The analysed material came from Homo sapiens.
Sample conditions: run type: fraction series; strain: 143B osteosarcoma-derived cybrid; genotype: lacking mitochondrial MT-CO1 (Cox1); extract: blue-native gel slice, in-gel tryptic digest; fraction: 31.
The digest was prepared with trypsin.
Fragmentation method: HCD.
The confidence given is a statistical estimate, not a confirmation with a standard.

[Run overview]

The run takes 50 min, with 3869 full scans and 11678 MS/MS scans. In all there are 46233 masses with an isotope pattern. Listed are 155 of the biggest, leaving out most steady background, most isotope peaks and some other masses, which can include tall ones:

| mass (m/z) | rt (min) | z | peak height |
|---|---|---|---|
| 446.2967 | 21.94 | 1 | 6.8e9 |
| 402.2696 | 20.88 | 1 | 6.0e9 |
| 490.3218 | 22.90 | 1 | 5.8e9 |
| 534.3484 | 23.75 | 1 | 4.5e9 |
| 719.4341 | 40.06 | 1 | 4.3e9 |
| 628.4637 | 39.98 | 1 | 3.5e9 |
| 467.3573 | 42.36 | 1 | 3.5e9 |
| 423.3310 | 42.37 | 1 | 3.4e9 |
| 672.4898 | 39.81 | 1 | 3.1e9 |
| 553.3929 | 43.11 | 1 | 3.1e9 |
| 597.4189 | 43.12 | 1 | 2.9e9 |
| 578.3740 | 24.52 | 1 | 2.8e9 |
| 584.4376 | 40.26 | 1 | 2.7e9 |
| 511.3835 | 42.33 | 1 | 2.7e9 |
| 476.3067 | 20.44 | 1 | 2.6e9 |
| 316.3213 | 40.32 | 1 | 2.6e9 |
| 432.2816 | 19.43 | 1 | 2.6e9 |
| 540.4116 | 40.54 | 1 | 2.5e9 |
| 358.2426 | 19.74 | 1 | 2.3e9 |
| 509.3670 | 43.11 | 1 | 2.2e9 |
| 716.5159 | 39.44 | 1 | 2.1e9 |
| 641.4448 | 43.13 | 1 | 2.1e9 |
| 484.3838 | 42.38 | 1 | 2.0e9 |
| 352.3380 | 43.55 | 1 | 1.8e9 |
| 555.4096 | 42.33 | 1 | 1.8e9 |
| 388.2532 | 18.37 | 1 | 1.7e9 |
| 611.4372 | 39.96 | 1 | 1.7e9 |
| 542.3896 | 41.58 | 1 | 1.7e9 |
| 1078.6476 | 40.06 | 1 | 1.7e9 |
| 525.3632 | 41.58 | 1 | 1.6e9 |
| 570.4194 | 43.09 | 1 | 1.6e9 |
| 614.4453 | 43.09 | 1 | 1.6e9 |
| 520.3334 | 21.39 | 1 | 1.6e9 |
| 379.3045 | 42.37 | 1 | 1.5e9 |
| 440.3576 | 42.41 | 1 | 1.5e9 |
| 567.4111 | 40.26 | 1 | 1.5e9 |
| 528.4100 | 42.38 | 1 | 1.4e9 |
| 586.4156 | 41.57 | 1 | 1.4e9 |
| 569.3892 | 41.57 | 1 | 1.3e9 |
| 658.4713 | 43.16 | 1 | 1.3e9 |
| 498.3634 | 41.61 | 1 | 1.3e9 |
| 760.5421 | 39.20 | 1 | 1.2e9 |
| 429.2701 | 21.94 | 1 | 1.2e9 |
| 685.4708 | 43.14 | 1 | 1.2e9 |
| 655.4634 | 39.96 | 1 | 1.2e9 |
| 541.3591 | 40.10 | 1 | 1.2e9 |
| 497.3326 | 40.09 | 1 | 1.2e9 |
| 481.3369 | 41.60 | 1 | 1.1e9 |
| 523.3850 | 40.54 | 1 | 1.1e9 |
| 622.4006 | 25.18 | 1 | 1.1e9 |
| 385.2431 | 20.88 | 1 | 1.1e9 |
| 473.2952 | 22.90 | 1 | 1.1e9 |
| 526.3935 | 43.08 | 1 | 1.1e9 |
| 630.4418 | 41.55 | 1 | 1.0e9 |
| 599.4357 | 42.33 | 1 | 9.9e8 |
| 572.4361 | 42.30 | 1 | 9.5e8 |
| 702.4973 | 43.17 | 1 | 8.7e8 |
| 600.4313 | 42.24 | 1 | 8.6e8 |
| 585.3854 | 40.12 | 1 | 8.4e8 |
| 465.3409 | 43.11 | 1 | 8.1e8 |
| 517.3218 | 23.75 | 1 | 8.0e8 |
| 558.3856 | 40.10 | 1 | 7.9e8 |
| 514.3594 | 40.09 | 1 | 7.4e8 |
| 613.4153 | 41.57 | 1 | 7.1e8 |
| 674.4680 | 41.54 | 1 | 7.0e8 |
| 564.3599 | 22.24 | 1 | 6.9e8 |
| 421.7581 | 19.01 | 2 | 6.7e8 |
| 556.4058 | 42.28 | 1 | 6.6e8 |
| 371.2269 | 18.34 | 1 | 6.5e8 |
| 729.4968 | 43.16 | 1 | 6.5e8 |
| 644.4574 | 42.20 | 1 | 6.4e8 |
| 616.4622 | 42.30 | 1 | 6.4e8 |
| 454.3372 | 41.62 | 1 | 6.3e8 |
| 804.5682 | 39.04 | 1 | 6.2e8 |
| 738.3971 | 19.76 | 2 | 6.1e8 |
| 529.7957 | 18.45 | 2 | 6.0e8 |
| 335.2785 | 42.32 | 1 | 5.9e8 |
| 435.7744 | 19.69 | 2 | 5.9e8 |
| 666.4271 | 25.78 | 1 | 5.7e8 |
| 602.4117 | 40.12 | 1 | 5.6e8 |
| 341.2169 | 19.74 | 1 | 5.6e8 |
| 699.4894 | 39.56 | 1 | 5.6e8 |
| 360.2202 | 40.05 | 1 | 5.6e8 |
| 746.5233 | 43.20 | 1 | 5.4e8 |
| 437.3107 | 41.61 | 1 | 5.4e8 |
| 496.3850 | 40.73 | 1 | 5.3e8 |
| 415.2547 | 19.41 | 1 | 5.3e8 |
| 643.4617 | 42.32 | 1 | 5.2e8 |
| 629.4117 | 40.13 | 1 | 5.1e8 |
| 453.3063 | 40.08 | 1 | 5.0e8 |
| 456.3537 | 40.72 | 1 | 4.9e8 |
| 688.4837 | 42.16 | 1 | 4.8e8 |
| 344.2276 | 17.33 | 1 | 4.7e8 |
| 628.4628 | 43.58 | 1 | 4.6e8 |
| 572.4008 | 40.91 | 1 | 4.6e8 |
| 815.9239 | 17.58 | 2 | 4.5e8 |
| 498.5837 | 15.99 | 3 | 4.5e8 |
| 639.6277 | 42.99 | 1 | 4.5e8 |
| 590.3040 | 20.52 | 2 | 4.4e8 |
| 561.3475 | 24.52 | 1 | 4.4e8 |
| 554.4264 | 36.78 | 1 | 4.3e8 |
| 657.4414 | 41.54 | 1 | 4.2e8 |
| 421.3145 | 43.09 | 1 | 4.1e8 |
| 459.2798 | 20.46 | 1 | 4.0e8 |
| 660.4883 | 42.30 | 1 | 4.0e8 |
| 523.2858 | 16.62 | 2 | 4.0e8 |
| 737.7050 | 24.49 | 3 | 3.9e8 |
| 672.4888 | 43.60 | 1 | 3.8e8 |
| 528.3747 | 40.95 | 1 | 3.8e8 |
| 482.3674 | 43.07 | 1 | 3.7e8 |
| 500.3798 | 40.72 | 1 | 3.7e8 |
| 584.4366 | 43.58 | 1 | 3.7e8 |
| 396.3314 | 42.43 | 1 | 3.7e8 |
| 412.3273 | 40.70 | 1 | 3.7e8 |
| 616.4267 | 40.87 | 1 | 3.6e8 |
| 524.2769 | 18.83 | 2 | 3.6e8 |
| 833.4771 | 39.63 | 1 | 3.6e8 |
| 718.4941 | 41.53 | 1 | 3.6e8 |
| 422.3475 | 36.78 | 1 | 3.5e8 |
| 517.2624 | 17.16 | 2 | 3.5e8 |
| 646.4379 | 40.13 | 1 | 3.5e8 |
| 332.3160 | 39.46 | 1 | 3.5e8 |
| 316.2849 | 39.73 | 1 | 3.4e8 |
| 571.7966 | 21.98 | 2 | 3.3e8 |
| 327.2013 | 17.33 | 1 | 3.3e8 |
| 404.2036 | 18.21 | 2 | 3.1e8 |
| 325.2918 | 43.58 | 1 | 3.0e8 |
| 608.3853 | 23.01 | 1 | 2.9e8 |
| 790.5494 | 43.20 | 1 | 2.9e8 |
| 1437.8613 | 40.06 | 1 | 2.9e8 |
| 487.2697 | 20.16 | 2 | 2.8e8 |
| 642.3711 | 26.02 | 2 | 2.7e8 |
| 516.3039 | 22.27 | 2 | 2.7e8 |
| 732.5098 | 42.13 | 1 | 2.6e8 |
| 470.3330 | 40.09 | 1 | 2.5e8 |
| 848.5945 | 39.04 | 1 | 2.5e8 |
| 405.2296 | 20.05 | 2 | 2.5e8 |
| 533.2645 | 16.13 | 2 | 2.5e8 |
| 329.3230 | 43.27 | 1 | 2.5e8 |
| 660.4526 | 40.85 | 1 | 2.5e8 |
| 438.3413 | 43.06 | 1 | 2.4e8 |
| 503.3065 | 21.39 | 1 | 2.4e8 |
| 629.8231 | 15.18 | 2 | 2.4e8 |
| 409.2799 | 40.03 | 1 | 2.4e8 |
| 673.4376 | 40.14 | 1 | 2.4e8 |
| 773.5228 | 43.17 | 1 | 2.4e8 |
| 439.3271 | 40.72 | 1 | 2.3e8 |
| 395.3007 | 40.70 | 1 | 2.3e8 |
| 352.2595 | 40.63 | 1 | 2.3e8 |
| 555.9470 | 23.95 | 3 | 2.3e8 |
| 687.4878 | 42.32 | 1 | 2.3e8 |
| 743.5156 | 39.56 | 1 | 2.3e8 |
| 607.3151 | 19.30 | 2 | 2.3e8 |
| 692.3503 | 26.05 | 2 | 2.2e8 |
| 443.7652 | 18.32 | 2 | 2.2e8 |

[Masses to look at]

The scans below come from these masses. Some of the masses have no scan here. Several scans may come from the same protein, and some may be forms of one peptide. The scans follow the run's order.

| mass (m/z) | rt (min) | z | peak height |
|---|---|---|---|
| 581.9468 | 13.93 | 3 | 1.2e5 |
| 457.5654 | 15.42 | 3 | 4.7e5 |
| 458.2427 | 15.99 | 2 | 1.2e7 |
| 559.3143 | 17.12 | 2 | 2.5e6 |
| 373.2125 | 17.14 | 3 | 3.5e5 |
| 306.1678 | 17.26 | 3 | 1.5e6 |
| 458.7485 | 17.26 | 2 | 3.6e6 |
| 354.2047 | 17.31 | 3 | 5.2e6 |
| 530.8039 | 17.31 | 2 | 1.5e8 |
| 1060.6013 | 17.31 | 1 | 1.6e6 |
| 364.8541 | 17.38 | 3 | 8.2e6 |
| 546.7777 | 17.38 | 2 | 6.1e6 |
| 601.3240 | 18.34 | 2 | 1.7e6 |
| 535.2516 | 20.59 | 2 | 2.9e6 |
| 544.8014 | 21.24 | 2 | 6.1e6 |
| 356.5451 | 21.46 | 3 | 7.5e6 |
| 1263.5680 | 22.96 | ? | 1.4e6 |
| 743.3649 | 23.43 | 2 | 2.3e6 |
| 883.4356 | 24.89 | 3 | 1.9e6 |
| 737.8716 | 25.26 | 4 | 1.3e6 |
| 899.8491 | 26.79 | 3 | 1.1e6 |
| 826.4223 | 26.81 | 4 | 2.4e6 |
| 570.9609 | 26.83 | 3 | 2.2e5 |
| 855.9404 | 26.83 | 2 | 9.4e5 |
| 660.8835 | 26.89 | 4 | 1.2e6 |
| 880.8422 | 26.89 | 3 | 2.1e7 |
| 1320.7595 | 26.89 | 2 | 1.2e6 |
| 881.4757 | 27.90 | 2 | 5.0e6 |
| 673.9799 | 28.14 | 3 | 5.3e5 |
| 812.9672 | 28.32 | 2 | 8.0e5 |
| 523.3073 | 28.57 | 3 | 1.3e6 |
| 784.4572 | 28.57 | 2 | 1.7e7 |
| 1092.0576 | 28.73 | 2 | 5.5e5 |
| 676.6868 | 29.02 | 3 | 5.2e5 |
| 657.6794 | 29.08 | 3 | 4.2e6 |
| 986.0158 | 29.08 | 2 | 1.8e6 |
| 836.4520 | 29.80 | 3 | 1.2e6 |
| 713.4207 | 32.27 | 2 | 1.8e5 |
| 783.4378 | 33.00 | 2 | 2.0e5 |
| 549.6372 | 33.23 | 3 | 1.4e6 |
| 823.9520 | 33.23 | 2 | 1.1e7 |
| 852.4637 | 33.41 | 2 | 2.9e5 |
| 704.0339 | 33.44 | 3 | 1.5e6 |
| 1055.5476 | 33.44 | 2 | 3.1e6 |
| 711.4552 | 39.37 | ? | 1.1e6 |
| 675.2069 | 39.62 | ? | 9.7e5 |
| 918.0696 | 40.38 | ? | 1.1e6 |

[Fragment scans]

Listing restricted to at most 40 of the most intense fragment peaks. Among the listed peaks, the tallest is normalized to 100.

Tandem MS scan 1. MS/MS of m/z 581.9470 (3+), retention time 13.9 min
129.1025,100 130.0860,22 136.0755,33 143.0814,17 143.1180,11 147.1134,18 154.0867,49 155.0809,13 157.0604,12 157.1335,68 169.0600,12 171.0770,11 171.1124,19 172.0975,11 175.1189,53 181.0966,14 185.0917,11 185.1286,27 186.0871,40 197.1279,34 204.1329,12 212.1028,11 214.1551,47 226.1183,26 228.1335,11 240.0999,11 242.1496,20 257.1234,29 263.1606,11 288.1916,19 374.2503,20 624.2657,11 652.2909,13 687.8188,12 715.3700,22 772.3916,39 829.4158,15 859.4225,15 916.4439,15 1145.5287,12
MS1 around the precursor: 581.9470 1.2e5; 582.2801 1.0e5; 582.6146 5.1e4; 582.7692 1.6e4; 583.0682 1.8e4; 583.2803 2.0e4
Putative IDs:
- ALGQAASDNSGPED(cam)AKR [very low]
- ALGQAASDNSGPE(cam)DAKR [very low]
- ALGQAASD(cam)NSGPEDAKR [very low]
Same sequence; the site is what is uncertain.
Identified fragments, assuming the first: 157.13 is a2, 175.12 is y1, 214.16 is a3, 772.39 is y6, 257.12 is int(GQA), 185.13 is b2, 374.25 is y3, 242.15 is b3, 829.42 is y7, 916.44 is y8, 652.29 is y12++, 687.82 is y13++, 1145.53 is y10

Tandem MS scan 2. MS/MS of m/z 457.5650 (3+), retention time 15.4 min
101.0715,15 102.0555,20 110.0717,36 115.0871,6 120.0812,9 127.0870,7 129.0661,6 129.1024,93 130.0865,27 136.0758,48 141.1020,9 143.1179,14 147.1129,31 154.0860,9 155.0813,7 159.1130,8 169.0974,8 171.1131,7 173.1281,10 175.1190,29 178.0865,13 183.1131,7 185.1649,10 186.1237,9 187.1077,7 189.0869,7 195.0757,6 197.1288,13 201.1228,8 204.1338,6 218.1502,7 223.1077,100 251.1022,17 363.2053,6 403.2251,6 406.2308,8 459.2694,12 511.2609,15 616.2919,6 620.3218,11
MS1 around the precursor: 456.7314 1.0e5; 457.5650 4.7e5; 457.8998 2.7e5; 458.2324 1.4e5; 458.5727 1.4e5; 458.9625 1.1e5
Putative IDs:
- SYVSEK(cam)DVTSAK [medium]
- SYVSE(cam)KDVTSAK [very low]
- SYVSEKD(cam)VTSAK [very low]
Same sequence; the site is what is uncertain.
Identified fragments, assuming the first: 223.11 is a2, 129.10 is y1-H2O, 136.08 is Y immonium, 147.11 is y1, 130.09 is y1-NH3, 102.06 is E immonium, 251.10 is b2, 511.26 is y9++, 620.32 is y6, 201.12 is y2-NH3, 169.10 is int(VS-H2O), 159.11 is int(VS-CO), 406.23 is y4, 189.09 is int(TS), 187.11 is int(VS), 218.15 is y2, 403.23 is y7++

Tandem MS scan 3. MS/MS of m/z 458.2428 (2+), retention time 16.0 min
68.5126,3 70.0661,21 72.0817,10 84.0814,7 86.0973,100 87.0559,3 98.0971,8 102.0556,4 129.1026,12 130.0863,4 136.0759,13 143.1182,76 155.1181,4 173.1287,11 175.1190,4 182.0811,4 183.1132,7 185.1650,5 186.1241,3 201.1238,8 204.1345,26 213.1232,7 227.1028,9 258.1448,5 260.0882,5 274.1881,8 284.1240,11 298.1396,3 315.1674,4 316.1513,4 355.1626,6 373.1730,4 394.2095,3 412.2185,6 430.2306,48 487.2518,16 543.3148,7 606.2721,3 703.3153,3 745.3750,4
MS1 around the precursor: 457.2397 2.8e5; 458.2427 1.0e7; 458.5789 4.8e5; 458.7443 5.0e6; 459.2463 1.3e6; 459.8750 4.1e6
Putative IDs:
- (cam)-LSDIPEGK [medium]
Identified fragments: 86.10 is L/I immonium, 143.12 is a1, 430.23 is y4, 204.13 is y2, 70.07 is P immonium, 129.10 is y1-H2O, 284.12 is int(PEG), 227.10 is int(PE), 84.08 is K-NH3 immonium, 543.31 is y5, 355.16 is b3-H2O, 412.22 is y4-H2O, 258.14 is b2, 102.06 is E immonium, 373.17 is b3, 315.17 is y3-H2O, 316.15 is y3-NH3, 745.38 is y7, 130.09 is y1-NH3, 186.12 is y2-H2O

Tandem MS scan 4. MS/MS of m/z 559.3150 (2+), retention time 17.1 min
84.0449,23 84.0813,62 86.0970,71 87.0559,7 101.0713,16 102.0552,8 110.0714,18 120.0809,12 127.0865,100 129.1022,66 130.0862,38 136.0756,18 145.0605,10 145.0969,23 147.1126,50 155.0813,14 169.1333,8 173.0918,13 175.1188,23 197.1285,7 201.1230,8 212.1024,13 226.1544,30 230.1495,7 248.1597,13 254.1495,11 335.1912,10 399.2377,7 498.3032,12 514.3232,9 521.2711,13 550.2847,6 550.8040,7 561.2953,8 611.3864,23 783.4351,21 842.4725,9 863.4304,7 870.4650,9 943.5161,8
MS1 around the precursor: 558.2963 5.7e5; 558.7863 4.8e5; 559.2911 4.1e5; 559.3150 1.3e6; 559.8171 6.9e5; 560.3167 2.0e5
Putative IDs:
- RLEVLD(cam)STK [fairly high]
Identified fragments: 86.10 is L/I immonium, 129.10 is y1-H2O, 84.08 is K-NH3 immonium, 147.11 is y1, 130.09 is y1-NH3, 84.04 is E-H2O immonium, 611.39 is b5, 783.44 is b6, 248.16 is y2, 498.30 is b4, 335.19 is y3, 842.47 is a7, 870.47 is b7, 102.06 is E immonium, 943.52 is y8-H2O, 550.80 is prec-NH3++, 399.24 is b3, 230.15 is y2-H2O

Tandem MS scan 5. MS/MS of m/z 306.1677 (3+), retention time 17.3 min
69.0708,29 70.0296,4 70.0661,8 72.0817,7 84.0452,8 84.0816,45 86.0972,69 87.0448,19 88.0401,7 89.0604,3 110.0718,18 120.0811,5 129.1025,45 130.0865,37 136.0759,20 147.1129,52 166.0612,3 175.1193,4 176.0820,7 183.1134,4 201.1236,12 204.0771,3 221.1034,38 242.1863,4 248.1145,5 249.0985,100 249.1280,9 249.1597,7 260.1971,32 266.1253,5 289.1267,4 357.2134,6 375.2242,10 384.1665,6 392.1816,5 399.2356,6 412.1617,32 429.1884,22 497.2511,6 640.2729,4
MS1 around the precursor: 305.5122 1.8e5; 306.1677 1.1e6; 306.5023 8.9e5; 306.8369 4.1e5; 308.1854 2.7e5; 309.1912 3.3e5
Putative IDs:
- QHYIDLK [high]
Identified fragments: 249.10 is b2-NH3, 86.10 is L/I immonium, 147.11 is y1, 84.08 is K-NH3 immonium, 129.10 is y1-H2O, 130.09 is y1-NH3, 260.20 is y2, 412.16 is b3-NH3, 429.19 is b3, 136.08 is Y immonium, 110.07 is H immonium, 375.22 is y3, 84.05 is Q-NH3 immonium, 88.04 is D immonium, 357.21 is y3-H2O, 392.18 is int(YID), 248.11 is b2-H2O, 266.13 is b2, 242.19 is y2-H2O, 640.27 is b5-NH3

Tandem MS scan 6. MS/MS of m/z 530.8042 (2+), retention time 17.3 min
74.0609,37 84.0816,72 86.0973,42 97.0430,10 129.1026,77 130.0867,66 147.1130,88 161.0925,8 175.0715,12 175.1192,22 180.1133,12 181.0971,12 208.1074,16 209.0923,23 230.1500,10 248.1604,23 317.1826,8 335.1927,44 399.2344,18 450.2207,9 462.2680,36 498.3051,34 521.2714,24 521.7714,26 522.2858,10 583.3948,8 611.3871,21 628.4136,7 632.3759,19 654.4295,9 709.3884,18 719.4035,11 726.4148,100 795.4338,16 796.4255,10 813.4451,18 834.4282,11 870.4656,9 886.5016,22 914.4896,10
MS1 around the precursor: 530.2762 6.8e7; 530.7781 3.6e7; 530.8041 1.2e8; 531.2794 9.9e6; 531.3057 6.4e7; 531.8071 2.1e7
Against scan 4, the neutral mass is about 57.02 Da lighter. The peaks in common include scan 4's b3, b4, b5, y1, y2 and y3. Shifted by that mass: scan 4's b6 to 726.41, b7 to 813.45.
Putative IDs:
- RLEVLDSTK [high]
Identified fragments: 726.41 is b6, 147.11 is y1, 129.10 is y1-H2O, 84.08 is K-NH3 immonium, 130.09 is y1-NH3, 335.19 is y3, 86.10 is L/I immonium, 74.06 is T immonium, 498.31 is b4, 248.16 is y2, 886.50 is a8, 611.39 is b5, 709.39 is b6-NH3, 399.23 is b3, 813.45 is b7, 795.43 is b7-H2O, 914.49 is b8, 796.43 is b7-NH3, 230.15 is y2-H2O, 522.29 is prec-NH3++, 450.22 is y4, 317.18 is y3-H2O, 583.39 is a5

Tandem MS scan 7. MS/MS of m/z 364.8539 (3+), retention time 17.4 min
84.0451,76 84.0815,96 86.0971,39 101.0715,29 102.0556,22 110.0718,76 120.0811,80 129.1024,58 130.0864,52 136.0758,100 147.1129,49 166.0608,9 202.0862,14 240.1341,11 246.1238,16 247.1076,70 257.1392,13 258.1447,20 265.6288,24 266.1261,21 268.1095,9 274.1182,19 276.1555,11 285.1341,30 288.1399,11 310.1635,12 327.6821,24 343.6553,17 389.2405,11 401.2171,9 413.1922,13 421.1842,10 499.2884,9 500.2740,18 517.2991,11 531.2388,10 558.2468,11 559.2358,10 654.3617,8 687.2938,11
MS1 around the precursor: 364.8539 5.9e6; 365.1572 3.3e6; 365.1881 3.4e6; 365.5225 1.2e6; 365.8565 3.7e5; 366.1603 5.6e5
Putative IDs:
- QYFHQLEK [high]
Identified fragments: 136.08 is Y immonium, 84.08 is K-NH3 immonium, 120.08 is F immonium, 110.07 is H immonium, 84.05 is E-H2O immonium, 129.10 is y1-H2O, 130.09 is y1-NH3, 147.11 is y1, 86.10 is L/I immonium, 285.13 is int(FH), 101.07 is a1, 327.68 is y5++, 102.06 is E immonium, 266.13 is int(HQ), 258.14 is y2-H2O, 274.12 is b2-H2O, 500.27 is y4-NH3, 343.66 is b5-H2O++, 413.19 is int(FHQ), 257.14 is int(FH-CO), 558.25 is b4-H2O, 517.30 is y4, 276.16 is y2, 687.29 is b5-NH3, 389.24 is y3, 421.18 is b3-H2O, 559.24 is b4-NH3, 499.29 is y4-H2O, 401.22 is y6++, 654.36 is y5

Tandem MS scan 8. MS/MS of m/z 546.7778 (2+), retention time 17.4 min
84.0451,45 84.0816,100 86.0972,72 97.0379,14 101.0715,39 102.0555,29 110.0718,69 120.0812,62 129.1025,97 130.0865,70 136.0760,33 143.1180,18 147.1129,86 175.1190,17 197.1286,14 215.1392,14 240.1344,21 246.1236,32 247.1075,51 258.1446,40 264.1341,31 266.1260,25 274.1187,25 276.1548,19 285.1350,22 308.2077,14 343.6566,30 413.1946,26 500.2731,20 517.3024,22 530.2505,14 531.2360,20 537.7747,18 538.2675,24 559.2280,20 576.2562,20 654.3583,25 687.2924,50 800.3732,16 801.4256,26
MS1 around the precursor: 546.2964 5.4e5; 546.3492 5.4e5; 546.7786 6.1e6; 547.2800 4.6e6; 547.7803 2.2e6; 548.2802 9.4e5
The same neutral mass as scan 7, in a different charge state and at about the same time. Shared peaks include that scan's y1, y2, y4 and y5.
Putative IDs:
- QYFHQLEK [high]
Identified fragments: 84.08 is K-NH3 immonium, 129.10 is y1-H2O, 147.11 is y1, 86.10 is L/I immonium, 130.09 is y1-NH3, 110.07 is H immonium, 120.08 is F immonium, 687.29 is b5-NH3, 84.05 is E-H2O immonium, 258.14 is y2-H2O, 101.07 is a1, 136.08 is Y immonium, 264.13 is a2, 343.66 is b5-H2O++, 102.06 is E immonium, 413.19 is int(FHQ), 801.43 is y6, 654.36 is y5, 274.12 is b2-H2O, 266.13 is int(HQ), 538.27 is prec-NH3++, 285.14 is int(FH), 517.30 is y4, 500.27 is y4-NH3, 559.23 is b4-NH3, 576.26 is b4, 276.15 is y2, 537.77 is prec-H2O++, 800.37 is b6-NH3

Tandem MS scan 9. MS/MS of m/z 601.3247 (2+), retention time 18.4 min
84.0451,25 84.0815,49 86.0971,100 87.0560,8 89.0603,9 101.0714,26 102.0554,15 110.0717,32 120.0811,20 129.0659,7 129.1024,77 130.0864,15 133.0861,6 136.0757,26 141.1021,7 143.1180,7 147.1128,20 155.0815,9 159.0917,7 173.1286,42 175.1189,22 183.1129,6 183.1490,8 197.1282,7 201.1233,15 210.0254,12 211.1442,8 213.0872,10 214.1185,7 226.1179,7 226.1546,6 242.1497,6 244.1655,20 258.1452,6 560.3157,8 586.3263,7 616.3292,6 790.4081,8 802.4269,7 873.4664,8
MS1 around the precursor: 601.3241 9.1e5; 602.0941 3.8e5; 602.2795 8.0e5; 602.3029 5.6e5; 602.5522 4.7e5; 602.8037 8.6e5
Putative IDs:
- SIQASVDVSAPK [high]
Identified fragments: 86.10 is L/I immonium, 129.10 is y1-H2O, 84.08 is K-NH3 immonium, 173.13 is a2, 101.07 is Q immonium, 84.05 is Q-NH3 immonium, 244.17 is y2, 147.11 is y1, 201.12 is b2, 130.09 is y1-NH3, 873.47 is y9, 802.43 is y8, 616.33 is y6, 183.11 is b2-H2O, 258.15 is int(ASV), 226.15 is y2-H2O

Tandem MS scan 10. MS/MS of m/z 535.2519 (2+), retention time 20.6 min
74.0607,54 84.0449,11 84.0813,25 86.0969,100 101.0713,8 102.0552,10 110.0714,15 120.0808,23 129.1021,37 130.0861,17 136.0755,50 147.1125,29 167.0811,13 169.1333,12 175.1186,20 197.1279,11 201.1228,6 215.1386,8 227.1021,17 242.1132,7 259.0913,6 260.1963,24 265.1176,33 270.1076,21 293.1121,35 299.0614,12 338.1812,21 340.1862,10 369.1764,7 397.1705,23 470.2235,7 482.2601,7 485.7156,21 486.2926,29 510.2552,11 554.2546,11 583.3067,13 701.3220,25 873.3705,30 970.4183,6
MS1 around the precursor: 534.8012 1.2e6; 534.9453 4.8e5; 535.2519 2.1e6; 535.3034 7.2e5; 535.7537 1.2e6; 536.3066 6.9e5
Putative IDs:
- VPD(cam)FSEYR [fairly high]
Identified fragments: 136.08 is Y immonium, 873.37 is y6, 701.32 is y5, 120.08 is F immonium, 485.72 is y7++, 338.18 is y2, 175.12 is y1, 169.13 is a2, 554.25 is y4, 197.13 is b2, 84.04 is E-H2O immonium, 102.06 is E immonium, 369.18 is b3, 970.42 is y7

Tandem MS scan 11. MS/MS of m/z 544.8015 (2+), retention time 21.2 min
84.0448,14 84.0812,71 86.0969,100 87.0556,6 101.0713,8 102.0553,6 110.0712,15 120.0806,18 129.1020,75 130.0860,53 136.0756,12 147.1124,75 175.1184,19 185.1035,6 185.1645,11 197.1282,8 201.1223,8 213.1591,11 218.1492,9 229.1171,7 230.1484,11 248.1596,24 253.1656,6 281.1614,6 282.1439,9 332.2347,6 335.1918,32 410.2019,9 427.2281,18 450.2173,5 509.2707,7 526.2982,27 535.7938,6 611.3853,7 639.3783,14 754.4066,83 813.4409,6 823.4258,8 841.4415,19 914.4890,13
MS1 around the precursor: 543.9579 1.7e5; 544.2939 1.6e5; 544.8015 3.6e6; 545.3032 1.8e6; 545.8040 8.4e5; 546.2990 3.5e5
Relative to scan 6, this peptide measures about 27.99 Da heavier. Recurring here: that scan's y1, y2, y3 and y4. Moved by the same mass: that scan's b3 to 427.23, b4 to 526.30, b5 to 639.38, b6 to 754.41, b7 to 841.44.
Putative IDs:
- (fo)-RLEVLDSTK [fairly high]
Identified fragments: 86.10 is L/I immonium, 754.41 is b6, 147.11 is y1, 129.10 is y1-H2O, 84.08 is K-NH3 immonium, 130.09 is y1-NH3, 335.19 is y3, 526.30 is b4, 248.16 is y2, 841.44 is b7, 427.23 is b3, 84.04 is E-H2O immonium, 639.38 is b5, 185.16 is int(VL-CO), 213.16 is int(VL), 230.15 is y2-H2O, 410.20 is b3-NH3, 201.12 is int(EV-CO), 823.43 is b7-H2O, 229.12 is int(EV), 509.27 is b4-NH3, 611.39 is a5, 102.06 is E immonium, 185.10 is b1, 813.44 is a7, 535.79 is prec-H2O++, 281.16 is b2-NH3, 450.22 is y4

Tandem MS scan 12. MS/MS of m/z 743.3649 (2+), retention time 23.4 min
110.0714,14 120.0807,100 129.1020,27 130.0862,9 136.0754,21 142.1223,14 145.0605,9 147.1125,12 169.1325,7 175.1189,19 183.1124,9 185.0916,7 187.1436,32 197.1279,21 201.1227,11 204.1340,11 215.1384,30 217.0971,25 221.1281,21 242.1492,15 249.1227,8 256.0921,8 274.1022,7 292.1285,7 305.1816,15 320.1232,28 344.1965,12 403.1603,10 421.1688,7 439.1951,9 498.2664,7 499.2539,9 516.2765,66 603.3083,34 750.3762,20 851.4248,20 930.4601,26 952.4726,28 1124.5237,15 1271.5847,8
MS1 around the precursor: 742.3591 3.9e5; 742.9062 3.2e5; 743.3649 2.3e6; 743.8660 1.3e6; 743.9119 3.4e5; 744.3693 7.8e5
Putative IDs:
- LTFD(cam)TTFSPNTGK [fairly high]
Identified fragments: 120.08 is F immonium, 516.28 is y5, 603.31 is y6, 187.14 is a2, 215.14 is b2, 320.12 is int(FD(cam)), 952.47 is y9, 129.10 is y1-H2O, 197.13 is b2-H2O, 221.13 is int(TF-CO), 851.42 is y8, 750.38 is y7, 1124.52 is y10, 305.18 is y3, 147.11 is y1, 344.20 is b3-H2O, 204.13 is y2, 403.16 is int(TFD(cam)-H2O), 130.09 is y1-NH3, 499.25 is y5-NH3, 249.12 is int(TF), 256.09 is int(D(cam)T-H2O), 1271.58 is y11, 292.13 is int(FD(cam)-CO), 274.10 is int(D(cam)T), 421.17 is int(TFD(cam)), 498.27 is y5-H2O, 185.09 is int(SP)

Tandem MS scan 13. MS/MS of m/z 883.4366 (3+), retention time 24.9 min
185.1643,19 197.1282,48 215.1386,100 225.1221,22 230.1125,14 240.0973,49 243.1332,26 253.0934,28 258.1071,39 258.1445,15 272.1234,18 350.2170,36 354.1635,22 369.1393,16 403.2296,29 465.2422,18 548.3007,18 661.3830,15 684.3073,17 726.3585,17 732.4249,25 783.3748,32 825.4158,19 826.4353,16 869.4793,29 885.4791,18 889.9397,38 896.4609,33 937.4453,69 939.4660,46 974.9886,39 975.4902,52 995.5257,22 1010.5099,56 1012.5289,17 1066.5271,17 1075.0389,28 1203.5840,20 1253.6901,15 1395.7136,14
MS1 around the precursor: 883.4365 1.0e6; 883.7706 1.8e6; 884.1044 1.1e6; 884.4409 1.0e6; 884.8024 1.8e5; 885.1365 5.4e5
Putative IDs:
- EIEQEAAVELSQLRDPQH(cam)DLDR [very low]
- EIEQEAAVELSQLRDPQHD(cam)LDR [very low]
Same sequence; the site is what is uncertain.
Identified fragments, assuming the first: 215.14 is a2, 937.45 is y7, 1010.51 is y17++, 975.49 is y16++ isotope, 240.10 is int(EQ-H2O), 939.47 is y15++, 258.11 is int(EQ), 974.99 is y16++, 889.94 is y14++, 403.23 is y3, 1075.04 is y18++, 243.13 is b2, 225.12 is b2-H2O, 354.16 is b3-H2O, 1203.58 is y20++, 825.42 is y13++, 272.12 is int(EAA), 1066.53 is y18-NH3++, 230.11 is int(EQ-CO)

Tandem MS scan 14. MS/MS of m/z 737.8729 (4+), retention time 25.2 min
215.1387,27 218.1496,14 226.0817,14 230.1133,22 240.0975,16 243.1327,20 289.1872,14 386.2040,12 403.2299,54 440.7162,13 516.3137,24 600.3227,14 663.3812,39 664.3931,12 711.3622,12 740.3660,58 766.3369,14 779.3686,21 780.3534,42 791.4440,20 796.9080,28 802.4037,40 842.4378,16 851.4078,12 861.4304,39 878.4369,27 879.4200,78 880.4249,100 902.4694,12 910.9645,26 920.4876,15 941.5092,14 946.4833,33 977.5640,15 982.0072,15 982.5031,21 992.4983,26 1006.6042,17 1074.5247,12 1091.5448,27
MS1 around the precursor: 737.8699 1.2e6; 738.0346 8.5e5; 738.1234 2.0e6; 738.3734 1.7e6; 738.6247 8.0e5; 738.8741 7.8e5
Putative IDs:
- TQKEIEQEAAVELSQLRDPQHDLDR [fairly high]
Identified fragments: 880.42 is y7, 740.37 is y12++, 403.23 is y3, 861.43 is y14++, 946.48 is y16++, 796.91 is y13++, 215.14 is int(EI-CO), 910.96 is y15++, 230.11 is b2, 982.50 is y17++ isotope, 243.13 is int(EI), 982.01 is y17++, 440.72 is y7++, 711.36 is b6-H2O, 386.20 is y3-NH3
Likely interfering peptide: LGEHNIDVLEGNEQFINAAK [z=3] - 218.15 is y2, 289.19 is y3, 516.31 is y5, 663.38 is y6, 779.37 is b7, 791.44 is y7, 878.44 is b8, 920.49 is y8, 1091.54 is y10

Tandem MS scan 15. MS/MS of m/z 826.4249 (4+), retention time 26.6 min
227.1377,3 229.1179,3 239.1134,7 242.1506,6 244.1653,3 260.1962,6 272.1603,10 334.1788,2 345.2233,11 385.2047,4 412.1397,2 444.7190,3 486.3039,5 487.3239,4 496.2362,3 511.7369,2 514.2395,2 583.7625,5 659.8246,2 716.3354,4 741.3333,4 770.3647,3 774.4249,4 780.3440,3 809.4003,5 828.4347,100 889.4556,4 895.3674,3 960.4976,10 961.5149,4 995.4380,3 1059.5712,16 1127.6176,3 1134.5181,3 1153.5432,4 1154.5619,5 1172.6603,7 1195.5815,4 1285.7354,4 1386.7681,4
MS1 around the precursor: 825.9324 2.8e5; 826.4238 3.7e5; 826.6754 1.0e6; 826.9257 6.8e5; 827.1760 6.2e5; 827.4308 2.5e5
Putative IDs:
- TAVIDHHNYDISDLGQHTLIVADTE(cam)NLLK [very low]
- TAVIDHHNYDISDLGQHTLIVAD(cam)TENLLK [very low]
Same sequence; the site is what is uncertain.
Identified fragments, assuming the first: 1059.57 is y9, 960.50 is y8, 272.16 is b3, 1172.66 is y10, 260.20 is y2, 583.76 is b10++, 1285.74 is y11, 774.42 is y6, 487.32 is y4, 889.46 is y7, 741.33 is b13++, 1386.77 is y12, 444.72 is b8++, 244.17 is y4++

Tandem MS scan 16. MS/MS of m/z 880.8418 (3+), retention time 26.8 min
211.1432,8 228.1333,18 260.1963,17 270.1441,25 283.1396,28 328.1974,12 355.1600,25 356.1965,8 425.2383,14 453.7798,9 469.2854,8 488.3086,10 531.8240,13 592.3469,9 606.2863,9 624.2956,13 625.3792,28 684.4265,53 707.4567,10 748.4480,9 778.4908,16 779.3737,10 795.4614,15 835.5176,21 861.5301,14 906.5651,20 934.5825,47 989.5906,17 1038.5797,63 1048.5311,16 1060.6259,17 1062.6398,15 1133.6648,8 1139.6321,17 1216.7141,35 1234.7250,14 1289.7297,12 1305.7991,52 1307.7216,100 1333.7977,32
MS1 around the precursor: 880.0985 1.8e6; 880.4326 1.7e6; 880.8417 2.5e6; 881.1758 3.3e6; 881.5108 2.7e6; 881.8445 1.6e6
Putative IDs:
- GVAGALRPLVQATVPATPEQPVLDLK [high]
Identified fragments: 1307.72 is y12, 1038.58 is y9, 684.43 is y6, 1305.80 is a14, 934.58 is b10, 1216.71 is b13-H2O, 1333.80 is b14, 625.38 is b7, 270.14 is int(PAT), 355.16 is int(PEQ), 835.52 is b9, 228.13 is b3, 1139.63 is y10, 260.20 is y2, 1062.64 is b11, 795.46 is y7-NH3, 1234.73 is b13, 425.24 is int(PVLD), 624.30 is int(PATPEQ), 531.82 is b11++, 328.20 is a5, 488.31 is y4, 1133.66 is b12, 211.14 is int(PL), 356.20 is b5

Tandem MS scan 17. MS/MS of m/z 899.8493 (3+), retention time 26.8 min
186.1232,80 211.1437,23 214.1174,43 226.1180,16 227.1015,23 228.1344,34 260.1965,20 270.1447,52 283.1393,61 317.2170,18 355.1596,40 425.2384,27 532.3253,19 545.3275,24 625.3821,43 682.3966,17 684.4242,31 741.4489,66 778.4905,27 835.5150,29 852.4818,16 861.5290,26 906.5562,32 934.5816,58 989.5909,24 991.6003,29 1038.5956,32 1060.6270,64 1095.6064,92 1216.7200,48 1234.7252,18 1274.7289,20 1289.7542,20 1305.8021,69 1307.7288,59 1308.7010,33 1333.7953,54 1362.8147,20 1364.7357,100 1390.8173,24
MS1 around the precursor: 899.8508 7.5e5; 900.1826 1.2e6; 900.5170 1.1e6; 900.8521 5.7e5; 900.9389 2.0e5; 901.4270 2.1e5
Putative IDs:
- GVAGALRPLVQATVPATPEQPVLD(cam)LK [very low]
Identified fragments: 1364.74 is y12, 1095.61 is y9, 1305.80 is a14, 741.45 is y6, 934.58 is b10, 1333.80 is b14, 270.14 is int(PAT), 1216.72 is b13-H2O, 625.38 is b7, 355.16 is int(PEQ), 228.13 is b3, 835.52 is b9, 545.33 is y4, 260.20 is y2, 1234.73 is b13, 852.48 is y7-NH3

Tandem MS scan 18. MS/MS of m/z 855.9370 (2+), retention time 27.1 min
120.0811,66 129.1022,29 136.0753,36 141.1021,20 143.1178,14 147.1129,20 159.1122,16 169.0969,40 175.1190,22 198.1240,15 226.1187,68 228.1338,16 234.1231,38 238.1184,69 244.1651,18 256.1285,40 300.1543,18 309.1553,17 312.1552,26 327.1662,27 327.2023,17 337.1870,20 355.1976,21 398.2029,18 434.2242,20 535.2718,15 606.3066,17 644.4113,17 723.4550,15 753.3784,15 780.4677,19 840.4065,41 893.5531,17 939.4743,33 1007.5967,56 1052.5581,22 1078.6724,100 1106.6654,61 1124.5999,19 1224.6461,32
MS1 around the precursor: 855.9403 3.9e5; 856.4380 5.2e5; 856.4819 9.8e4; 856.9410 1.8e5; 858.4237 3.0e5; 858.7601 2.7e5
Putative IDs:
- NFPQTALVSFATTGEK [high]
Identified fragments: 120.08 is F immonium, 840.41 is y8, 234.12 is a2, 939.47 is y9, 1224.65 is y12, 129.10 is y1-H2O, 327.17 is int(PQT), 1052.56 is y10, 147.11 is y1, 434.22 is y4, 398.20 is int(PQTA), 309.16 is int(PQT-H2O), 606.31 is y6, 753.38 is y7, 535.27 is y5

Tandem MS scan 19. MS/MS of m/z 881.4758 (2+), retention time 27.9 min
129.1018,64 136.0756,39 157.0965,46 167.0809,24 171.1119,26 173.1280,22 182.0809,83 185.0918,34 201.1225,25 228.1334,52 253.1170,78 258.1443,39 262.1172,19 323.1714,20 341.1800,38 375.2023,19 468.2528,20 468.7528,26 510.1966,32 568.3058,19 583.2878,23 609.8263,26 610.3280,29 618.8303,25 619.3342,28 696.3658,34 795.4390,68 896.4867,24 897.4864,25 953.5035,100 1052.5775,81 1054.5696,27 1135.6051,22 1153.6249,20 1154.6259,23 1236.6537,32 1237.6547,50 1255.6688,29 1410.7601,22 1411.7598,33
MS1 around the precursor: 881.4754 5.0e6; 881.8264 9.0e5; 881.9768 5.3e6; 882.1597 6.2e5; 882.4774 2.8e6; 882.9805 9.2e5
Putative IDs:
- KGFSYLVTGVTTVGVAY [high]
Identified fragments: 953.50 is b9, 182.08 is y1, 1052.58 is b10, 253.12 is y2, 795.44 is b7, 129.10 is int(GV-CO), 228.13 is int(GVA), 1237.65 is b12-NH3, 157.10 is int(GV), 136.08 is Y immonium, 258.14 is int(VTG), 696.37 is b6, 1411.76 is b14 isotope, 1236.65 is b12-H2O, 619.33 is b12-H2O++ isotope, 171.11 is int(VA), 201.12 is int(VT), 897.49 is b8 isotope, 618.83 is b12-H2O++, 896.49 is b8, 1154.63 is b11 isotope, 583.29 is b5, 1135.61 is b11-H2O, 1410.76 is b14, 173.13 is int(VT-CO), 468.25 is b9-H2O++, 1153.62 is b11, 568.31 is b11-H2O++

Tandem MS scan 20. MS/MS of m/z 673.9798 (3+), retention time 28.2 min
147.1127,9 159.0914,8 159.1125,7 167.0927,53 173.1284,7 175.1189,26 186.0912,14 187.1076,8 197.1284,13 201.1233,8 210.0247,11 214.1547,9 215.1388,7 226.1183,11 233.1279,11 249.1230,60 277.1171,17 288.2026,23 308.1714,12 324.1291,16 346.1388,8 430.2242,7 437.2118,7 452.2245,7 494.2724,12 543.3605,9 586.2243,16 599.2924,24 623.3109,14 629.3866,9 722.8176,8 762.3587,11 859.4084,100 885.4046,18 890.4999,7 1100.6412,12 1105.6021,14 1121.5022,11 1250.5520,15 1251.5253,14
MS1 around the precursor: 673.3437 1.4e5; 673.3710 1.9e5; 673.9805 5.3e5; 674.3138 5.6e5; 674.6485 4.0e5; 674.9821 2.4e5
Putative IDs:
- FESVIH(cam)EFDPYFNYR [fairly high]
Identified fragments: 859.41 is y6, 249.12 is a2, 175.12 is y1, 599.29 is y4, 277.12 is b2, 586.22 is int(H(cam)EFD), 324.13 is int(H(cam)E), 1250.55 is y9, 308.17 is int(IH(cam)), 494.27 is int(SVIH(cam)), 1121.50 is y8, 762.36 is y5, 187.11 is int(SV), 722.82 is y10++, 346.14 is b3-H2O, 159.11 is int(SV-CO), 452.22 is y3, 437.21 is int(IH(cam)E)

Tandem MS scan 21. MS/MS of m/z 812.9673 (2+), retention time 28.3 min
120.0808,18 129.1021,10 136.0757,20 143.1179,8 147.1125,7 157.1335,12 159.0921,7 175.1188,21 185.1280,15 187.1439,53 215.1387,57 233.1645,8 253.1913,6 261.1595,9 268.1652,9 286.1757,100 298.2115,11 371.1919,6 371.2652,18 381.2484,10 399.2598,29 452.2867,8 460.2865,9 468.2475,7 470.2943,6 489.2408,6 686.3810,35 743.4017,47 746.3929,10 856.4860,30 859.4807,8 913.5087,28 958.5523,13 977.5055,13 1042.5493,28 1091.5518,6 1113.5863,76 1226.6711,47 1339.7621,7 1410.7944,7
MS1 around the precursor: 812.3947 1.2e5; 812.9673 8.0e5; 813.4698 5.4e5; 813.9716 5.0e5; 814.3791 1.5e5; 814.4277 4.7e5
Putative IDs:
- TIAIIAEGIPE(cam)ALTR [medium]
Identified fragments: 286.18 is b3, 1113.59 is y10, 215.14 is b2, 187.14 is a2, 1226.67 is y11, 743.40 is y6, 856.49 is y7, 399.26 is b4, 1042.55 is y9, 913.51 is y8, 175.12 is y1, 371.27 is a4, 185.13 is int(IA), 157.13 is int(IA-CO), 298.21 is int(IAI), 381.25 is b4-H2O, 460.29 is y4, 268.17 is b3-H2O, 1410.79 is y13, 1339.76 is y12, 468.25 is int(IPE(cam)A), 371.19 is int(E(cam)AL)

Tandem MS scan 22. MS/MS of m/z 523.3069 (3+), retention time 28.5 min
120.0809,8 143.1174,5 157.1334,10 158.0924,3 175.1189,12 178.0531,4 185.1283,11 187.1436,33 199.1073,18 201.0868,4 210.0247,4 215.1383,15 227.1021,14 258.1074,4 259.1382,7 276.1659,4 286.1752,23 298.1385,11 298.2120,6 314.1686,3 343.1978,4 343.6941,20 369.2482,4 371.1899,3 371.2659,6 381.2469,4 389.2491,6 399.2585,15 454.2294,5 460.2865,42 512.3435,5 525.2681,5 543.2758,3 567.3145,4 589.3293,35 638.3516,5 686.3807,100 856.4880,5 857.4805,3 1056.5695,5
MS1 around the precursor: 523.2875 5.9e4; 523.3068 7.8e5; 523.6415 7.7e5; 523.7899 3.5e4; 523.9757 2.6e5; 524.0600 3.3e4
Putative IDs:
- TIAIIAEGIPEALTR [high]
Identified fragments: 686.38 is y6, 460.29 is y4, 589.33 is y5, 187.14 is a2, 286.18 is b3, 343.69 is y6++, 199.11 is int(PE-CO), 215.14 is b2, 399.26 is b4, 227.10 is int(PE), 175.12 is y1, 298.14 is int(PEA), 185.13 is int(IA), 157.13 is int(IA-CO), 259.14 is y2-NH3, 371.27 is a4, 298.21 is int(IAI), 389.25 is y3, 1056.57 is y10, 856.49 is y8, 512.34 is b5, 201.09 is int(AE), 258.11 is int(AEG), 369.25 is int(AIIA), 276.17 is y2, 381.25 is b4-H2O, 371.19 is int(IAEG), 314.17 is int(IAE), 158.09 is y1-NH3

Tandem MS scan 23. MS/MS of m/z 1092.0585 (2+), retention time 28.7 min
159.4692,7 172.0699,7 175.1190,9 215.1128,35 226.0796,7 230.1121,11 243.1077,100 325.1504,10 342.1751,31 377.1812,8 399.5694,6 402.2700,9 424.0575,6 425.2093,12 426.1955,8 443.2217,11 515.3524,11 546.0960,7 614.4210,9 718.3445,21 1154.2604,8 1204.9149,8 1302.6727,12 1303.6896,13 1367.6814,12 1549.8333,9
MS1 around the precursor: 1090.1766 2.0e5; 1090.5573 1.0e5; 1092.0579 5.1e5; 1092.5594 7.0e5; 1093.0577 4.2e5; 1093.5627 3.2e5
Putative IDs:
- (cam)-NAVTQFVSSM(ox)SASADVLALAK [low]
Identified fragments: 243.11 is b2, 215.11 is a2, 342.18 is b3, 718.34 is b6, 425.21 is b4-H2O, 443.22 is b4, 515.35 is y5, 230.11 is int(TQ), 325.15 is b3-NH3, 614.42 is y6, 402.27 is y4, 426.20 is b4-NH3, 377.18 is int(TQF), 172.07 is b1, 226.08 is b2-NH3

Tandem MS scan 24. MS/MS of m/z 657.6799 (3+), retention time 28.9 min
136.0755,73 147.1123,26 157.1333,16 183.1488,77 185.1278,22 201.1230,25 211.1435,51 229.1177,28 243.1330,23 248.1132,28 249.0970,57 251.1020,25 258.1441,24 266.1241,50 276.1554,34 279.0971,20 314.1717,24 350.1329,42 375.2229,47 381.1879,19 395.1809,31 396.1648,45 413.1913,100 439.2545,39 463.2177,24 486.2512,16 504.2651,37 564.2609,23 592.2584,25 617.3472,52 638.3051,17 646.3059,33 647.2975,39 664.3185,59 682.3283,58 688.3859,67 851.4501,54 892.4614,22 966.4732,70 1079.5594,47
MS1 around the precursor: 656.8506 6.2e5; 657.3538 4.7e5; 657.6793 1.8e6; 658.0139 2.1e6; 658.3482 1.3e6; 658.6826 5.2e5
Putative IDs:
- QHFPATPLLDYALEVEK [high]
Identified fragments: 413.19 is b3, 183.15 is int(PL-CO), 136.08 is Y immonium, 966.47 is y8, 688.39 is y6, 664.32 is b6-H2O, 682.33 is b6, 249.10 is b2-NH3, 851.45 is y7, 617.35 is y5, 211.14 is int(PL), 266.12 is b2, 375.22 is y3, 1079.56 is y9, 396.16 is b3-NH3, 350.13 is int(DYA), 439.25 is int(PLLD), 504.27 is y4, 276.16 is y2, 395.18 is b3-H2O, 248.11 is b2-H2O, 229.12 is int(LD), 147.11 is y1, 251.10 is int(DY-CO), 201.12 is int(LD-CO), 258.14 is y2-H2O, 463.22 is int(LDYA), 314.17 is int(ALE), 564.26 is b5-NH3, 243.13 is int(LE), 892.46 is b8, 185.13 is int(AL), 279.10 is int(DY), 381.19 is b7-H2O++, 157.13 is int(AL-CO), 486.25 is y4-H2O

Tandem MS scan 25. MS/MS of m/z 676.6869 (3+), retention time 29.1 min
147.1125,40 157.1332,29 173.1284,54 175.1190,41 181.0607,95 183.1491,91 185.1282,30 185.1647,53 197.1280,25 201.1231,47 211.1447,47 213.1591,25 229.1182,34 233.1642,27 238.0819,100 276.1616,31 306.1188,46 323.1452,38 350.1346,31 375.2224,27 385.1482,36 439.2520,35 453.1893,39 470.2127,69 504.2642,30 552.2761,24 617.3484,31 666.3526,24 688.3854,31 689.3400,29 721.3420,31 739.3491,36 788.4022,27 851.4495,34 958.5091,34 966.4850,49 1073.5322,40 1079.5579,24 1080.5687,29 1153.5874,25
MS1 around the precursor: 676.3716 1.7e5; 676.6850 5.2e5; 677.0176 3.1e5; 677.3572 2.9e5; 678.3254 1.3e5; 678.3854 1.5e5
Compared with scan 24, this peptide measures about 57.02 Da heavier. Recurring here: that scan's y1, y3, y4, y5, y6, y7 and y9. Moved by the same mass: that scan's b2 to 323.15, b3 to 470.21, b6 to 739.35.
Putative IDs:
- (cam)-QHFPATPLLDYALEVEK [low]
- QH(cam)FPATPLLDYALEVEK [very low]
Same sequence; the site is what is uncertain.
Identified fragments, assuming the first: 470.21 is b3, 306.12 is b2-NH3, 147.11 is y1, 453.19 is b3-NH3, 323.15 is b2, 739.35 is b6, 439.25 is int(PLLD), 851.45 is y7, 617.35 is y5, 350.13 is int(DYA), 721.34 is b6-H2O, 688.39 is y6, 504.26 is y4, 1080.57 is y9 isotope, 375.22 is y3, 1079.56 is y9

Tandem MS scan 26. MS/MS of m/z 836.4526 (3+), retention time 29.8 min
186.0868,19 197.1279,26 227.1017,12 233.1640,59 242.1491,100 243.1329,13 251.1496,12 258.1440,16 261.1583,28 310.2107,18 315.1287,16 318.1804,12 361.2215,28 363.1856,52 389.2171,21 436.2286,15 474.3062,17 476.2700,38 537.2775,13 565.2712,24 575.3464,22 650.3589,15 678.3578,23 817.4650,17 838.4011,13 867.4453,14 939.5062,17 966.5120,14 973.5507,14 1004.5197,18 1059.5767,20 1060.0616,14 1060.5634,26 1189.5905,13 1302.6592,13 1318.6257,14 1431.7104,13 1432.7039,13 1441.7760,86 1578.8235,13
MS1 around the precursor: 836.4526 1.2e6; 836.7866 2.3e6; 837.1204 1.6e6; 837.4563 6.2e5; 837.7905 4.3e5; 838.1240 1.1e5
Putative IDs:
- AGLFLEGQIHPELEGVEIVISEK [fairly high]
Identified fragments: 242.15 is b3, 1441.78 is y13, 233.16 is int(LF-CO), 363.19 is y3, 476.27 is y4, 361.22 is a4, 261.16 is int(LF), 1060.56 is y19++ isotope, 389.22 is b4, 186.09 is int(GQ), 817.47 is y7, 258.14 is y2-H2O, 315.13 is int(EGQ), 436.23 is int(GQIH), 1060.06 is y19++, 973.55 is y9, 1578.82 is y14, 243.13 is int(LE), 318.18 is int(GLF), 251.15 is int(IH), 227.10 is int(PE)

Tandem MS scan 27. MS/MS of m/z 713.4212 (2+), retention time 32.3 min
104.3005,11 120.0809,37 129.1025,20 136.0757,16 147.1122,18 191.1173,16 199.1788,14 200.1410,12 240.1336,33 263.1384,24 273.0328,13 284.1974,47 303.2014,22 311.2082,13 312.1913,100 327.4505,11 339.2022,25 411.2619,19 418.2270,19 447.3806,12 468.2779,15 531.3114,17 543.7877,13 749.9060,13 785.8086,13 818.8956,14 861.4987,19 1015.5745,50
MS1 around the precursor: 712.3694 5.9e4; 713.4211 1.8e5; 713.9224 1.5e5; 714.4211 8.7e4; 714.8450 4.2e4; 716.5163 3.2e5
Putative IDs:
- (fo)-LGLVGVNLTLDGVK [fairly high]
Identified fragments: 312.19 is b3, 1015.57 is y10, 284.20 is a3, 303.20 is y3, 129.10 is y1-H2O, 418.23 is y4, 411.26 is b4, 147.11 is y1, 531.31 is y5, 468.28 is b5

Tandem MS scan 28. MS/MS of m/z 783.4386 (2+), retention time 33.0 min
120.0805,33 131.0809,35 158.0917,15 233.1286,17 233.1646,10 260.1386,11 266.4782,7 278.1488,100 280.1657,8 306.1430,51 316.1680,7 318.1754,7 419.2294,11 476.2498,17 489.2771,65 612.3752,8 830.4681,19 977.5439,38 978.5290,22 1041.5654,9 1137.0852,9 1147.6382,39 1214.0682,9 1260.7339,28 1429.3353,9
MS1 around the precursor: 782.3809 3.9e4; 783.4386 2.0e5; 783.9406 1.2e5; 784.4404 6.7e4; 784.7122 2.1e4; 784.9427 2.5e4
Putative IDs:
- (cam)-TFIGIFLIDGVTGR [very low]
Identified fragments: 278.15 is a2, 489.28 is y5, 306.14 is b2, 1147.64 is y11, 977.54 is y9, 131.08 is a1, 120.08 is F immonium, 1260.73 is y12, 830.47 is y8, 476.25 is b4, 158.09 is y1-NH3, 419.23 is b3

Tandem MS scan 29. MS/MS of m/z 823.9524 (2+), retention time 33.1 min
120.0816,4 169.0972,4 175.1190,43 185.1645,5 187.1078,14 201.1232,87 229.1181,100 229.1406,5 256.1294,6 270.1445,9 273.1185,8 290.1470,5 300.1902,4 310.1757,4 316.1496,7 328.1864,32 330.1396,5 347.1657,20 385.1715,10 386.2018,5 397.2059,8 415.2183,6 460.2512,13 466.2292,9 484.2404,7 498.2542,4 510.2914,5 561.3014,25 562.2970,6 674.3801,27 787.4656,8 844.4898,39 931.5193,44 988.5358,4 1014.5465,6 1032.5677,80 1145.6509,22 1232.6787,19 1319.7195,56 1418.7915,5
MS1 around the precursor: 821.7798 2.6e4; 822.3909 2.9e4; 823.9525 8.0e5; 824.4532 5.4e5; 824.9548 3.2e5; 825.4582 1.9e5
Putative IDs:
- DLVSSLTSGLLTIGDR [high]
Identified fragments: 229.12 is b2, 201.12 is a2, 1032.57 is y10, 1319.72 is y13, 931.52 is y9, 175.12 is y1, 844.49 is y8, 328.19 is b3, 674.38 is y6, 561.30 is y5, 1145.65 is y11, 347.17 is y3, 1232.68 is y12, 187.11 is int(VS), 460.25 is y4, 787.47 is y7, 397.21 is b4-H2O, 273.12 is y2-NH3, 484.24 is b5-H2O, 415.22 is b4, 330.14 is y3-NH3, 1418.79 is y14, 290.15 is y2, 310.18 is b3-H2O, 169.10 is int(VS-H2O), 300.19 is a3

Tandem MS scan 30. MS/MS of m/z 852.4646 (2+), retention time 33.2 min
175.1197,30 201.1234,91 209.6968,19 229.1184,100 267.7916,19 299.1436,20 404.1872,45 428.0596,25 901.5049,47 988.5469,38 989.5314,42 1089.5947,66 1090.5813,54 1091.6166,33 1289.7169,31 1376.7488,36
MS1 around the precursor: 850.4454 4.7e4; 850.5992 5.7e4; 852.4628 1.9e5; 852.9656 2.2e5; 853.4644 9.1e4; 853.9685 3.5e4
Against scan 29, the neutral mass is about 57.02 Da heavier. Recurring here: scan 29's b2 and y1. Shifted by that mass: scan 29's y3 to 404.19, y8 to 901.50, y9 to 988.55, y10 to 1089.59, y12 to 1289.72.
Putative IDs:
- DLVSSLTSGLLTIGD(cam)R [medium]
Identified fragments: 229.12 is b2, 201.12 is a2, 1089.59 is y10, 901.50 is y8, 404.19 is y3, 988.55 is y9, 1376.75 is y13, 1289.72 is y12, 175.12 is y1

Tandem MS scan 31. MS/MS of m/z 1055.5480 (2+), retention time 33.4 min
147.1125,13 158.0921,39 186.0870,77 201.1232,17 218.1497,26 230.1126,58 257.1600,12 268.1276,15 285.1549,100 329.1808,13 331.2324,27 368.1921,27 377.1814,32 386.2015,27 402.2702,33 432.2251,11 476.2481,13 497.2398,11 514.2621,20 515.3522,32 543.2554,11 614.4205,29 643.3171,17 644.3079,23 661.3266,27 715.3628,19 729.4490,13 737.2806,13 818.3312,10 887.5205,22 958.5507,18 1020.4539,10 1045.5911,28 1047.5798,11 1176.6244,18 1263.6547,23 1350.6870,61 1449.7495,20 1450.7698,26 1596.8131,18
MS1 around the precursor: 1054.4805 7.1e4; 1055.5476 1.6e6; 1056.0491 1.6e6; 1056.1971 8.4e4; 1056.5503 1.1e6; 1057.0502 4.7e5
Putative IDs:
- NAVTQFVSSMSASADVLALAK [high]
Identified fragments: 285.15 is b3, 186.09 is b2, 1350.69 is y14, 230.11 is int(TQ), 158.09 is a2, 402.27 is y4, 515.35 is y5, 377.18 is int(TQF), 614.42 is y6, 1045.59 is y11, 368.19 is b4-H2O, 661.33 is b6, 331.23 is y3, 386.20 is b4, 218.15 is y2, 644.31 is b6-NH3, 1263.65 is y13, 887.52 is y9, 514.26 is b5, 1449.75 is y15, 1596.81 is y16, 1176.62 is y12, 958.55 is y10, 201.12 is y2-NH3, 643.32 is b6-H2O, 268.13 is b3-NH3, 329.18 is int(VTQ), 476.25 is int(VTQF), 147.11 is y1, 729.45 is y7, 257.16 is a3, 497.24 is b5-NH3

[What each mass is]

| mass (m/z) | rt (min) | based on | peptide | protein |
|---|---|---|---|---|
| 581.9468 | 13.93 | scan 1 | ALGQAASDNSGPED(cam)AKR (only a guess) | NOMO2 (or a close relative), if the peptide is right |
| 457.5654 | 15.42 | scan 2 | SYVSEK(cam)DVTSAK (site uncertain) | LRPPRC |
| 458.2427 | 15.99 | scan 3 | (cam)-LSDIPEGK (uncertain) | UQCRFS1 (or a close relative), if the peptide is right |
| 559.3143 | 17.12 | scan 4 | RLEVLD(cam)STK | UQCRFS1 (or a close relative) |
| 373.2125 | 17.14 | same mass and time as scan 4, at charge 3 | RLEVLD(cam)STK | UQCRFS1 (or a close relative) |
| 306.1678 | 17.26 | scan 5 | QHYIDLK | NME2 (or a close relative) |
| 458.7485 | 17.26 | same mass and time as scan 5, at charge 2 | QHYIDLK | NME2 (or a close relative) |
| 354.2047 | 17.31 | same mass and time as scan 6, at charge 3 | RLEVLDSTK | UQCRFS1 (or a close relative) |
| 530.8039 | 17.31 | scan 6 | RLEVLDSTK | UQCRFS1 (or a close relative) |
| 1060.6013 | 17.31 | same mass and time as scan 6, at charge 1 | RLEVLDSTK | UQCRFS1 (or a close relative) |
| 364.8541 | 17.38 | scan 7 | QYFHQLEK | LRPPRC |
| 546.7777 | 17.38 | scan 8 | QYFHQLEK | LRPPRC |
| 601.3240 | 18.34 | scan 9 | SIQASVDVSAPK | AHNAK2 |
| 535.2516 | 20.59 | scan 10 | VPD(cam)FSEYR | UQCRFS1 (or a close relative) |
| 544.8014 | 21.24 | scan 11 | (fo)-RLEVLDSTK | UQCRFS1 (or a close relative) |
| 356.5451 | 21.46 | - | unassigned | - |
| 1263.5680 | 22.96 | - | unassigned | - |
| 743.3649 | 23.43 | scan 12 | LTFD(cam)TTFSPNTGK | VDAC2 |
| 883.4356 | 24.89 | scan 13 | EIEQEAAVELSQLRDPQH(cam)DLDR (only a guess) | UQCRFS1, if the peptide is right |
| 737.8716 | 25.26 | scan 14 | TQKEIEQEAAVELSQLRDPQHDLDR | UQCRFS1 |
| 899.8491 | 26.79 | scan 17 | GVAGALRPLVQATVPATPEQPVLD(cam)LK (only a guess) | UQCRFS1 (or a close relative), if the peptide is right |
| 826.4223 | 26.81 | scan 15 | TAVIDHHNYDISDLGQHTLIVADTE(cam)NLLK (only a guess) | DDOST, if the peptide is right |
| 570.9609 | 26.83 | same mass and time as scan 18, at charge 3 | NFPQTALVSFATTGEK | EMC1 |
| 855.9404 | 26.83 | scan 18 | NFPQTALVSFATTGEK | EMC1 |
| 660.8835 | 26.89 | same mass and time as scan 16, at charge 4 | GVAGALRPLVQATVPATPEQPVLDLK | UQCRFS1 (or a close relative) |
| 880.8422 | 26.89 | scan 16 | GVAGALRPLVQATVPATPEQPVLDLK | UQCRFS1 (or a close relative) |
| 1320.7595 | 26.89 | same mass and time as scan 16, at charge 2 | GVAGALRPLVQATVPATPEQPVLDLK | UQCRFS1 (or a close relative) |
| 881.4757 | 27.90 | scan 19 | KGFSYLVTGVTTVGVAY | UQCRFS1 (or a close relative) |
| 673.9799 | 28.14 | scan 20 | FESVIH(cam)EFDPYFNYR | STT3A |
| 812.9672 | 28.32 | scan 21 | TIAIIAEGIPE(cam)ALTR (uncertain) | ACLY, if the peptide is right |
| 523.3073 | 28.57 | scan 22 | TIAIIAEGIPEALTR | ACLY |
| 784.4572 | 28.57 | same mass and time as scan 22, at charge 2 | TIAIIAEGIPEALTR | ACLY |
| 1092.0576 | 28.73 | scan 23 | (cam)-NAVTQFVSSM(ox)SASADVLALAK (only a guess) | UQCRFS1 (or a close relative), if the peptide is right |
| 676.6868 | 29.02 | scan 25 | (cam)-QHFPATPLLDYALEVEK (uncertain) | ACLY, if the peptide is right |
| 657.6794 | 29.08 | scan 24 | QHFPATPLLDYALEVEK | ACLY |
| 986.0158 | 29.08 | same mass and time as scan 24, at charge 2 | QHFPATPLLDYALEVEK | ACLY |
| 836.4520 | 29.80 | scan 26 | AGLFLEGQIHPELEGVEIVISEK | NOMO2 (or a close relative) |
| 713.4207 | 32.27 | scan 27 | (fo)-LGLVGVNLTLDGVK | ACLY |
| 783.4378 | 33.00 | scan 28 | (cam)-TFIGIFLIDGVTGR (only a guess) | EMC1, if the peptide is right |
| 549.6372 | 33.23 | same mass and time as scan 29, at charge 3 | DLVSSLTSGLLTIGDR | ACLY |
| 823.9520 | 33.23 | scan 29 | DLVSSLTSGLLTIGDR | ACLY |
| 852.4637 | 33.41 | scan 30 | DLVSSLTSGLLTIGD(cam)R (uncertain) | ACLY, if the peptide is right |
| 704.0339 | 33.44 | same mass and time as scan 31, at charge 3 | NAVTQFVSSMSASADVLALAK | UQCRFS1 (or a close relative) |
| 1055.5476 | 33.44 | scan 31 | NAVTQFVSSMSASADVLALAK | UQCRFS1 (or a close relative) |
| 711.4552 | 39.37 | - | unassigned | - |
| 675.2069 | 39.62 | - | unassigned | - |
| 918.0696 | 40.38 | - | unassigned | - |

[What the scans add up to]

- Scans 2, 7 and 8: 2 peptides of Leucine-rich PPR motif-containing protein, mitochondrial (LRPPRC, P42704). These scans cover residues 606-613 and 1327-1338 of its 1394 residues.
- Scans 4, 6, 10, 11, 14, 16, 19 and 31: 6 peptides of Cytochrome b-c1 complex subunit Rieske, mitochondrial (UQCRFS1, P47985). These scans cover residues 21-46, 85-101, 111-127, 131-151 and 180-204 of its 274 residues. 5 of the peptides could also come from a close relative. Scans 3, 13, 17 and 23 may belong here too.
- Scans 22, 24, 27 and 29: 4 peptides of ATP-citrate synthase (ACLY, P53396). These scans cover residues 69-82, 593-607, 919-934 and 996-1012 of its 1101 residues. Scans 21, 25 and 30 may belong here too.